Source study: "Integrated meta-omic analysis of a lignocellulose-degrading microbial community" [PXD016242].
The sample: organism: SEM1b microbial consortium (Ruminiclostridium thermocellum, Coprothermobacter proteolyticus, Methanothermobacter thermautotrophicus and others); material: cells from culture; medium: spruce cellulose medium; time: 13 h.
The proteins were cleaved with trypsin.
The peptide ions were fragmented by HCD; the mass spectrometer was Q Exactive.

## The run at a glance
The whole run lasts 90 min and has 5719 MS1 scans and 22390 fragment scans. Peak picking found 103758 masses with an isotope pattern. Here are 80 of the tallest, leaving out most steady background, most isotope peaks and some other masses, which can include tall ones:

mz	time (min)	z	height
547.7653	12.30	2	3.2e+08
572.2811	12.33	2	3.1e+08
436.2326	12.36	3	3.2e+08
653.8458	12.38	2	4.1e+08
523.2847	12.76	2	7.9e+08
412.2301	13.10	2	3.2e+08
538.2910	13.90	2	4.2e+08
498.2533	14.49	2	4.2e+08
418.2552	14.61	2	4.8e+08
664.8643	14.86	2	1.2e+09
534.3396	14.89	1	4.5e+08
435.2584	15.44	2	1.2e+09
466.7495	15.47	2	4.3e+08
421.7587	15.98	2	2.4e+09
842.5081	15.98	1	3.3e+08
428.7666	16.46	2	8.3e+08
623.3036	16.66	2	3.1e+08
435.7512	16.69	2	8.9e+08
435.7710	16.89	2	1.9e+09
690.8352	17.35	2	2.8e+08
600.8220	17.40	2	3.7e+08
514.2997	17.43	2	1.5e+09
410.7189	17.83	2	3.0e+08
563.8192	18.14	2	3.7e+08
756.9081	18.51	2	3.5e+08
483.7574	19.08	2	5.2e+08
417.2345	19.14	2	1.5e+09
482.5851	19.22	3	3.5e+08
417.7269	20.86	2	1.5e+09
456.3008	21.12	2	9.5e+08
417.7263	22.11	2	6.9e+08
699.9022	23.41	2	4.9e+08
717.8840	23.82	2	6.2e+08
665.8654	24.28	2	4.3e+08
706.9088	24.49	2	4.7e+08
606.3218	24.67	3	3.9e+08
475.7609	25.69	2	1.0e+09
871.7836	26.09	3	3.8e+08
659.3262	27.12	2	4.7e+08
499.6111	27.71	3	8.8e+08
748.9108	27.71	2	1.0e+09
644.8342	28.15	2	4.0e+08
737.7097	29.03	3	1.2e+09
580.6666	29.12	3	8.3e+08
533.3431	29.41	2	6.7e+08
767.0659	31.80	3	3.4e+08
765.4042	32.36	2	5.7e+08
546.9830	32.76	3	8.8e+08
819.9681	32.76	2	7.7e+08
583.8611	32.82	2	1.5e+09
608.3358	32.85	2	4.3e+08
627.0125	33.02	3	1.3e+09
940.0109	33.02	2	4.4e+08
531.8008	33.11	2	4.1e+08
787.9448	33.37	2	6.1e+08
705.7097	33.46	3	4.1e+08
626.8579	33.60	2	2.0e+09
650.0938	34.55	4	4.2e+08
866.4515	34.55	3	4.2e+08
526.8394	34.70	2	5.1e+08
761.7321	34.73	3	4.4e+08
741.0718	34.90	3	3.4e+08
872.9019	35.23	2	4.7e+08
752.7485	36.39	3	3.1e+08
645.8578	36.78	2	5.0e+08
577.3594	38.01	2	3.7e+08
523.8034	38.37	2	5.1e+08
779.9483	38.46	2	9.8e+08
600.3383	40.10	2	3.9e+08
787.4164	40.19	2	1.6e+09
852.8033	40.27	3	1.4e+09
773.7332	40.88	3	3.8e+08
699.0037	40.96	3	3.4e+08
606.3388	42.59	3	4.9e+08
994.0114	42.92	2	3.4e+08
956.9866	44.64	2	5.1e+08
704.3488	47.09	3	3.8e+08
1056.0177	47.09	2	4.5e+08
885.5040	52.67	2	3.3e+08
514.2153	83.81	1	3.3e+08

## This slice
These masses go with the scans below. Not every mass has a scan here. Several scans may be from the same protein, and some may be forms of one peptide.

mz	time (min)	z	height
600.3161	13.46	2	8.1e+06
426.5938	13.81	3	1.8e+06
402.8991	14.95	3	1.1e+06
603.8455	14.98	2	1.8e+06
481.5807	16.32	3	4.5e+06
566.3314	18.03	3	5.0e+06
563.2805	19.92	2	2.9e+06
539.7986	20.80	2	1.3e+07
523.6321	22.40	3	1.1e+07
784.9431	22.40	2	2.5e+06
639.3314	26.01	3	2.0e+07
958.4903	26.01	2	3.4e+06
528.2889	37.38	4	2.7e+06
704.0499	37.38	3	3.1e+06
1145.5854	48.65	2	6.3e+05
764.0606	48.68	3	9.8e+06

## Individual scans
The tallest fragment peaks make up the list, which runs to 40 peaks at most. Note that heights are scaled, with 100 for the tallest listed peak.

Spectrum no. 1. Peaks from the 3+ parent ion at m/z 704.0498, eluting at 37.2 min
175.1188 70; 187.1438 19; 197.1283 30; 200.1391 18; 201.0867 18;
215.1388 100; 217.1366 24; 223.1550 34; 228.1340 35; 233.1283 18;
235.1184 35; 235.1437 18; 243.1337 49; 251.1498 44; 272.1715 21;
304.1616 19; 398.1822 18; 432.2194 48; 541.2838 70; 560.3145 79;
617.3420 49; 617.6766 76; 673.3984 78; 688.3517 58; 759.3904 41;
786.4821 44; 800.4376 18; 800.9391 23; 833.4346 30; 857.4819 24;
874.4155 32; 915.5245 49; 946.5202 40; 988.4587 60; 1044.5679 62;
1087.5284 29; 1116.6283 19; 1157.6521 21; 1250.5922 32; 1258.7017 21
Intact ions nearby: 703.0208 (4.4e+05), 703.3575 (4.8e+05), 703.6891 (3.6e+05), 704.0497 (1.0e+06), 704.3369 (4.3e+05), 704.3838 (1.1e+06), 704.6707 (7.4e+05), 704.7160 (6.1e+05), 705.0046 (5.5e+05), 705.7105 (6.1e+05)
Annotation:
560.3145 y4
673.3984 y5
617.6766 y15 3+ 13C
175.1188 y1
1044.5679 y8
617.3420 y15 3+
915.5245 y7
432.2194 y3
786.4821 y6
800.9391 y13 2+ 13C
1258.7017 y10
1157.6521 y9
304.1616 y2
398.1822 b3
800.4376 y13 2+
233.1283 a2
Possible identities:
#1 YPHLNVQTLEELLKQER [99%]

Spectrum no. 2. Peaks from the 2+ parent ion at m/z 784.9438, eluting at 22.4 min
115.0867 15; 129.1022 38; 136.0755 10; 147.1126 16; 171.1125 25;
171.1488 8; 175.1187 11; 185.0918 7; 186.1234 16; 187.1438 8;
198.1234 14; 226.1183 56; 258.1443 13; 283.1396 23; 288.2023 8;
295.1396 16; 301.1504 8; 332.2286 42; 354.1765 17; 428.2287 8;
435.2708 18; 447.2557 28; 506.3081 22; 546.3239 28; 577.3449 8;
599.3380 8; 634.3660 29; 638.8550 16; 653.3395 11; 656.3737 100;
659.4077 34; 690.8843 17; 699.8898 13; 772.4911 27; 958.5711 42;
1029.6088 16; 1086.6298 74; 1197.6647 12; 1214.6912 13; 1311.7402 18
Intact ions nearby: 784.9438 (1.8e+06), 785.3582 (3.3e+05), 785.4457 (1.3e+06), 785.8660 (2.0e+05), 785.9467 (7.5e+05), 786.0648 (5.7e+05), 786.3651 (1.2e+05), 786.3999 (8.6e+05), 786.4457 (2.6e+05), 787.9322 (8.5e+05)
Annotation:
656.3737 y12 2+
1086.6298 y10
226.1183 int. PQ
332.2286 y3
958.5711 y8
129.1022 y1-H2O
659.4077 y6
546.3239 y5
447.2557 y4
772.4911 y7
171.1125 b2
283.1396 int. PQG
1311.7402 y12
354.1765 int. PQGA
690.8843 y13-H2O 2+
1029.6088 y9
147.1126 y1
186.1234 int. GK
198.1234 int. PQ-CO
258.1443 b3
1214.6912 y11
699.8898 y13 2+
1197.6647 y11-NH3
653.3395 int. PQGAWI
301.1504 int. DGK
599.3380 y11-NH3 2+
428.2287 int. GAWI
185.0918 int. SP
Possible identities:
#1 IGSPQGAWIIVDGKK [99%]

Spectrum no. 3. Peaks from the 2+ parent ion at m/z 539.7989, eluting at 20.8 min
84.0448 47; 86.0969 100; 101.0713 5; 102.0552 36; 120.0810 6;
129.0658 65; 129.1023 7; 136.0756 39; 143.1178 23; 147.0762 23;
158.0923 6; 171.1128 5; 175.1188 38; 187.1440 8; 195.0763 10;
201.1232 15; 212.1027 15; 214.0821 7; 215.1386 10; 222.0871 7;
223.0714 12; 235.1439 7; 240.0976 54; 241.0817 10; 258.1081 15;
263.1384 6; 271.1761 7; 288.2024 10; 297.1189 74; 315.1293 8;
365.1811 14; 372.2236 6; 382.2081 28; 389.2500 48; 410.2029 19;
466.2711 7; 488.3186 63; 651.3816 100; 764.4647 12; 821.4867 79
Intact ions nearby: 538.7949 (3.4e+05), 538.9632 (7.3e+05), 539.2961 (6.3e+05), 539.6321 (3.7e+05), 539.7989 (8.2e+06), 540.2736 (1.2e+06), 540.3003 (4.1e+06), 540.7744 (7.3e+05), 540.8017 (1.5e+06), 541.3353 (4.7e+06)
Annotation:
86.0969 imm L/I
651.3816 y5
821.4867 y7
297.1189 b3-H2O
488.3186 y4
240.0976 b2-H2O
389.2500 y3
84.0448 imm E-H2O
136.0756 imm Y
175.1188 y1
102.0552 a1
143.1178 int. GL-CO
410.2029 b4-H2O
201.1232 int. VT
258.1081 b2
764.4647 y6
215.1386 int. TI
241.0817 b2-NH3
288.2024 y2
315.1293 b3
187.1440 int. TI-CO
466.2711 y8-H2O 2+
235.1439 int. YV-CO
271.1761 y2-NH3
372.2236 y3-NH3
263.1384 int. YV
158.0923 y1-NH3
171.1128 int. GL
101.0713 imm Q
Possible identities:
#1 EQGLYVTIR [99%]

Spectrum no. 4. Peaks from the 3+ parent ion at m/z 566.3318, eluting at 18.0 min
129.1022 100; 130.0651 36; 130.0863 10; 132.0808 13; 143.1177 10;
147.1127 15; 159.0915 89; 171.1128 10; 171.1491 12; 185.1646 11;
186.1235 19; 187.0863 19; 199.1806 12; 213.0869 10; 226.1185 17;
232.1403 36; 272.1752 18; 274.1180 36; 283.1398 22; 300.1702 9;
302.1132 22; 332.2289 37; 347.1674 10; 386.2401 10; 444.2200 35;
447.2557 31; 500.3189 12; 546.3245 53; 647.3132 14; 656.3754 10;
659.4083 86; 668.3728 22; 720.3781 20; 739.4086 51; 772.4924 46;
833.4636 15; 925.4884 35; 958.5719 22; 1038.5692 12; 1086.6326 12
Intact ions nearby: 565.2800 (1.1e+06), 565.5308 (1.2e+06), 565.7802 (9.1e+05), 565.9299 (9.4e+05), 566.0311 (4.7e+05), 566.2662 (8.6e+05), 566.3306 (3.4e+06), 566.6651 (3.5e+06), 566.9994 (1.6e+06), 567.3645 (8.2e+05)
Against scan 2, the neutral mass is about 128.10 Da heavier. The peaks in common include scan 2's y3, y4, y5, y6, y7, y8, y10 and y12 2+. Shifted by that mass: scan 2's b3 to 386.2401 (b4 here).
Annotation:
129.1022 y1-H2O
159.0915 imm W
659.4083 y6
546.3245 y5
739.4086 b8
772.4924 y7
332.2289 y3
925.4884 b9
447.2557 y4
958.5719 y8
668.3728 b7
283.1398 int. PQG
186.1235 int. GK
272.1752 int. WI-CO
226.1185 int. PQ
147.1127 y1
1086.6326 y10
1038.5692 b10
171.1128 int. IG
143.1177 int. IG-CO
386.2401 b4
130.0863 y1-NH3
656.3754 y12 2+
300.1702 int. WI
Possible identities:
#1 KIGSPQGAWIIVDGKK [99%]

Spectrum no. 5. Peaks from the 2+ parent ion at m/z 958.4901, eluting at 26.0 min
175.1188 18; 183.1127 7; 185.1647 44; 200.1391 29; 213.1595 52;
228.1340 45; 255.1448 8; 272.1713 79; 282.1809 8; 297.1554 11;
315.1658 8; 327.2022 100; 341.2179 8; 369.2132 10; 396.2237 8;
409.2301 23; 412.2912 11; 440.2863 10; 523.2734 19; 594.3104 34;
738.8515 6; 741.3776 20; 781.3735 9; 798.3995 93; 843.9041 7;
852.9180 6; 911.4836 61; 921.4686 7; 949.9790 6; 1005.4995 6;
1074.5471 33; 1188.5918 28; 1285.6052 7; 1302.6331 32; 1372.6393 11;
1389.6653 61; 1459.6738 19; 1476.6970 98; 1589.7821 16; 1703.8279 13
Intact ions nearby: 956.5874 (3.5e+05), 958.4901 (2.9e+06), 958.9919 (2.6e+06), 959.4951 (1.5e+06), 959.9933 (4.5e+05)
Annotation:
327.2022 b3
1476.6970 y13
798.3995 y7
272.1713 y2
1389.6653 y12
911.4836 y8
213.1595 b2
228.1340 int. LN
185.1647 a2
594.3104 y5
1074.5471 y9
1302.6331 y11
200.1391 int. LN-CO
1188.5918 y10
409.2301 y3
741.3776 y6
523.2734 y4
1459.6738 y13-NH3
175.1188 y1
1589.7821 y14
1703.8279 y15
297.1554 int. NLS-H2O
412.2912 a4
1372.6393 y12-NH3
440.2863 b4
781.3735 y7-NH3
315.1658 int. NLS
255.1448 y2-NH3
341.2179 int. LNL
1285.6052 y11-NH3
843.9041 y15-NH3 2+
1005.4995 b9
738.8515 y13 2+
949.9790 precursor-NH3 2+
Possible identities:
#1 VLNLSSNNYLGFANHPR [85%]
#2 VINLSSNNYLGFANHPR [15%]
The sequence fits with Ile and with Leu.

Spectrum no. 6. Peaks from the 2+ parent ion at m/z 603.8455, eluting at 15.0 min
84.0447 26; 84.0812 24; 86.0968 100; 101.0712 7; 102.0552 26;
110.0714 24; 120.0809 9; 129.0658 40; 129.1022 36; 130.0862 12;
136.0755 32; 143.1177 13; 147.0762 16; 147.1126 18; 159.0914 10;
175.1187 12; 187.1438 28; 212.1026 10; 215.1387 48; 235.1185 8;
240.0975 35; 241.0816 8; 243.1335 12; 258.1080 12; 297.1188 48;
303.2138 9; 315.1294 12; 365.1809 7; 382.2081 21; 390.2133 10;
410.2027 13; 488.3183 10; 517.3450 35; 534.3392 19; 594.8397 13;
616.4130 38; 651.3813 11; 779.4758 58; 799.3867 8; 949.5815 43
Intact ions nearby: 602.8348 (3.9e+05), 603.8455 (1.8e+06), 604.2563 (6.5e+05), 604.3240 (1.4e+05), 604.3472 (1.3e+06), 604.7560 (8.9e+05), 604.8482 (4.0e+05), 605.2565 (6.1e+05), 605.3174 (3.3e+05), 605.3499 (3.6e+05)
Relative to scan 3, this peptide measures about 128.09 Da heavier. Shared peaks include that scan's b2 and b3. Shifted by that mass: that scan's y1 to 303.2138 (y2 here), y3 to 517.3450 (y4 here), y4 to 616.4130 (y5 here), y5 to 779.4758 (y6 here), y7 to 949.5815 (y8 here).
Annotation:
86.0968 imm L/I
779.4758 y6
215.1387 int. TI
297.1188 b3-H2O
949.5815 y8
616.4130 y5
129.1022 y1-H2O
240.0975 b2-H2O
517.3450 y4
136.0755 imm Y
187.1438 int. TI-CO
84.0447 imm E-H2O
102.0552 a1
84.0812 imm K-NH3
147.1126 y1
410.2027 b4-H2O
594.8397 precursor-H2O 2+
130.0862 y1-NH3
258.1080 b2
315.1294 b3
303.2138 y2
241.0816 b2-NH3
101.0712 imm Q
Possible identities:
#1 EQGLYVTIRK [99%]

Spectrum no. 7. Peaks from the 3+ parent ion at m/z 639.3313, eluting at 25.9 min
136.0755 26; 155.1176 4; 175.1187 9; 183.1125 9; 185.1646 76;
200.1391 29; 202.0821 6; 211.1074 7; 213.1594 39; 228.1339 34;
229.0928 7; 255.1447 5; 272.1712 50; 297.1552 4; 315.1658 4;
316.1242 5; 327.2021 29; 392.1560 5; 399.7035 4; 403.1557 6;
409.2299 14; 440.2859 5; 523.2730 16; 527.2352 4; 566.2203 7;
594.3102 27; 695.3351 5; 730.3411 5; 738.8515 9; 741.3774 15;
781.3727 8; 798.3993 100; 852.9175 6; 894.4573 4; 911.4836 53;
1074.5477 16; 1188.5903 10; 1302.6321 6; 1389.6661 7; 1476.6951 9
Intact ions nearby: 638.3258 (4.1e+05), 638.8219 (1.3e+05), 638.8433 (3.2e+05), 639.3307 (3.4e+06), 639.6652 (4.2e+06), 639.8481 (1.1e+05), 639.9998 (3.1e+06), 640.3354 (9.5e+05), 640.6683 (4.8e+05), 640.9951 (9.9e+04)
Same neutral mass as scan 5, at another charge and at about the same time. Recurring here: that scan's y7, y8, y9, y10, y11, y12, y13 and y13 2+.
Annotation:
798.3993 y7
185.1646 a2
911.4836 y8
272.1712 y2
213.1594 b2
228.1339 int. LN
200.1391 int. LN-CO
327.2021 b3
594.3102 y5
136.0755 imm Y
523.2730 y4
1074.5477 y9
741.3774 y6
409.2299 y3
1188.5903 y10
175.1187 y1
1476.6951 y13
738.8515 y13 2+
781.3727 y7-NH3
1389.6661 y12
229.0928 int. NN
202.0821 int. SN
403.1557 int. SSNN
1302.6321 y11
440.2859 b4
392.1560 int. NNY
316.1242 int. SNN
730.3411 y13-NH3 2+
695.3351 y12 2+
255.1447 y2-NH3
894.4573 y8-NH3
315.1658 int. NLS
399.7035 y7 2+
297.1552 int. NLS-H2O
Possible identities:
#1 VLNLSSNNYLGFANHPR [85%]
#2 VINLSSNNYLGFANHPR [15%]
The sequence fits with Ile and with Leu.

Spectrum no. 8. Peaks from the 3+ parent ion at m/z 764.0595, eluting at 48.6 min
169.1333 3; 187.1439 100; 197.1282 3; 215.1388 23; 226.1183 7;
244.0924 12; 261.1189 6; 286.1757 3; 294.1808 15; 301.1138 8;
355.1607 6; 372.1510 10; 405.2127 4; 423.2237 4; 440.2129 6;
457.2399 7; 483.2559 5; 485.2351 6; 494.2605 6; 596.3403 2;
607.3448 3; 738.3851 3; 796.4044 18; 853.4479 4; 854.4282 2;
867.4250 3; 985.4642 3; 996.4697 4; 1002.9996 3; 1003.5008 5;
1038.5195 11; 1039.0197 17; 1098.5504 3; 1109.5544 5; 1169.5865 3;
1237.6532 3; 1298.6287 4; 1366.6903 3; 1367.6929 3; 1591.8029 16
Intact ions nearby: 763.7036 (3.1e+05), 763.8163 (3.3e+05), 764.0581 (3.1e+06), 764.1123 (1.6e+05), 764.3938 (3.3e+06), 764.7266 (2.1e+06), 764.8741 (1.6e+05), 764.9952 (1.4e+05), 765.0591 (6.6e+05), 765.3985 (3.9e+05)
Annotation:
187.1439 a2
215.1388 b2
1039.0197 y18 2+ 13C
1591.8029 y13
294.1808 y2
244.0924 int. DQ
1038.5195 y18 2+
372.1510 int. AGDQ
301.1138 int. GDQ
226.1183 int. PQ
494.2605 y4
355.1607 int. PQE
440.2129 b5-H2O
483.2559 int. PQEK
1109.5544 y9
1003.5008 y17 2+ 13C
996.4697 y8
405.2127 y3-H2O
423.2237 y3
867.4250 y7
1002.9996 y17 2+
1237.6532 y10
738.3851 y6
1367.6929 y11 13C
286.1757 b3
1366.6903 y11
607.3448 y5
197.1282 b2-H2O
596.3403 int. PQEKL
Possible identities:
#1 TIAGDQLPQEKLEEMLAEFK [99%]

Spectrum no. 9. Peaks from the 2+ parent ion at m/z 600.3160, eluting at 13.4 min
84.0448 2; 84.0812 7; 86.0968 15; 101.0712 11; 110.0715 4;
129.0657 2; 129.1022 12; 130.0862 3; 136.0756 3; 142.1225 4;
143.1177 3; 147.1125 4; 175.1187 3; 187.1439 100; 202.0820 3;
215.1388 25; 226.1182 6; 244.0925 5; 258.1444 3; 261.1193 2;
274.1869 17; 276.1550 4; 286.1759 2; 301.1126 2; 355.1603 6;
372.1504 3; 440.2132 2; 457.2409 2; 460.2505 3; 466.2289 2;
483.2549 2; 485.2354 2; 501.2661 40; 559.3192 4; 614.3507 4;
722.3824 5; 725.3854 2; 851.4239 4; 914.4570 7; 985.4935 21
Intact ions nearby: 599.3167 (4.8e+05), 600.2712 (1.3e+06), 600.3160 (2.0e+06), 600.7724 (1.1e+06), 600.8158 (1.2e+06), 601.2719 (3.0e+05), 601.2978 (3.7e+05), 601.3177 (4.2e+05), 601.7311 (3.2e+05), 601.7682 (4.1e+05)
Relative to scan 8, this peptide measures about 1090.54 Da lighter. Recurring here: scan 8's b2 and b3. Moved by the same mass: that scan's y10 to 147.1125 (y1 here), y11 to 276.1550 (y2 here), y13 to 501.2661 (y4 here).
Annotation:
187.1439 a2
501.2661 y4
215.1388 b2
985.4935 y9
86.0968 imm L/I
129.1022 y1-H2O
101.0712 imm Q
84.0812 imm K-NH3
914.4570 y8
355.1603 int. PQE
226.1182 int. PQ
244.0925 int. DQ
276.1550 y2
147.1125 y1
614.3507 y5
258.1444 y2-H2O
130.0862 y1-NH3
372.1504 int. AGDQ
84.0448 imm E-H2O
483.2549 y4-H2O
440.2132 b5-H2O
301.1126 int. GDQ
286.1759 b3
129.0657 int. AG
725.3854 y6-NH3
Possible identities:
#1 TIAGDQLPQEK [99%]

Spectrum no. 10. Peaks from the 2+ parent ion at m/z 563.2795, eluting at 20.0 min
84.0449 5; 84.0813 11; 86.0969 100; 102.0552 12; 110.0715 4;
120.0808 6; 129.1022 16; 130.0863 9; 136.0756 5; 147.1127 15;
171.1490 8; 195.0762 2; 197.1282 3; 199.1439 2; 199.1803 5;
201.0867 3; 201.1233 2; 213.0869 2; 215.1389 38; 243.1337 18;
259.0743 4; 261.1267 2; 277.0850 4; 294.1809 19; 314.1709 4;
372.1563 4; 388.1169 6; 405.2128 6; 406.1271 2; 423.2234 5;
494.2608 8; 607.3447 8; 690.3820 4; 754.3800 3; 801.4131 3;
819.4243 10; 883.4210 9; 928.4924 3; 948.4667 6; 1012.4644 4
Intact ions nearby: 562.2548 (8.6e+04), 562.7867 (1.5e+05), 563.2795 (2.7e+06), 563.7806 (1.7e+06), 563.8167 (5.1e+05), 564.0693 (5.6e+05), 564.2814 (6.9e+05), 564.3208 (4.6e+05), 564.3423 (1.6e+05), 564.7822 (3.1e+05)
Compared with scan 8, this peptide measures about 1164.61 Da lighter. The peaks in common include that scan's y2, y3, y4 and y5.
Annotation:
86.0969 imm L/I
215.1389 a2
294.1809 y2
243.1337 b2
129.1022 y1-H2O
147.1127 y1
102.0552 imm E
84.0813 imm K-NH3
819.4243 y7-CH4SO
130.0863 y1-NH3
883.4210 y7
494.2608 y4
607.3447 y5
120.0808 imm F
388.1169 int. EEM(+15.99)-H2O
948.4667 y8-CH4SO
405.2128 y3-H2O
423.2234 y3
84.0449 imm E-H2O
259.0743 int. EM(+15.99)-H2O
1012.4644 y8
314.1709 int. LAE
277.0850 int. EM(+15.99)
690.3820 y6-CH4SO
754.3800 y6
201.0867 int. AE
261.1267 int. M(+15.99)L
406.1271 int. EEM(+15.99)
Possible identities:
#1 LEEM(+15.99)LAEFK [99%]

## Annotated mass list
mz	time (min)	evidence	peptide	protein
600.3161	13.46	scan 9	TIAGDQLPQEK	COPRO5265_1289
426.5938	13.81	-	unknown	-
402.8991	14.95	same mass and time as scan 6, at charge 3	EQGLYVTIRK	COPRO5265_1289
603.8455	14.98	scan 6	EQGLYVTIRK	COPRO5265_1289
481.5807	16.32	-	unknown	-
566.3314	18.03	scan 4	KIGSPQGAWIIVDGKK	COPRO5265_1289
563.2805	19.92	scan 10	LEEM(+15.99)LAEFK	COPRO5265_1289
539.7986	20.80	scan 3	EQGLYVTIR	COPRO5265_1289
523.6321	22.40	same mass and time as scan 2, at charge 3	IGSPQGAWIIVDGKK	COPRO5265_1289
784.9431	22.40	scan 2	IGSPQGAWIIVDGKK	COPRO5265_1289
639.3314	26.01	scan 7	VLNLSSNNYLGFANHPR	COPRO5265_1289
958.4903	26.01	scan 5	VLNLSSNNYLGFANHPR	COPRO5265_1289
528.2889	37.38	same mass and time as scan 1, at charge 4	YPHLNVQTLEELLKQER	COPRO5265_1289
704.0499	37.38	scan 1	YPHLNVQTLEELLKQER	COPRO5265_1289
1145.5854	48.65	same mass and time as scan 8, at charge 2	TIAGDQLPQEKLEEMLAEFK	COPRO5265_1289
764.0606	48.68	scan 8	TIAGDQLPQEKLEEMLAEFK	COPRO5265_1289

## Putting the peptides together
- Scans 1, 2, 3, 4, 5, 6, 7, 8, 9 and 10: 9 peptides of 8-amino-7-oxononanoate synthase (COPRO5265_1289, B5Y9Z4, Coprothermobacter proteolyticus). These scans cover residues 15-56, 77-96 and 149-165 of its 393 residues.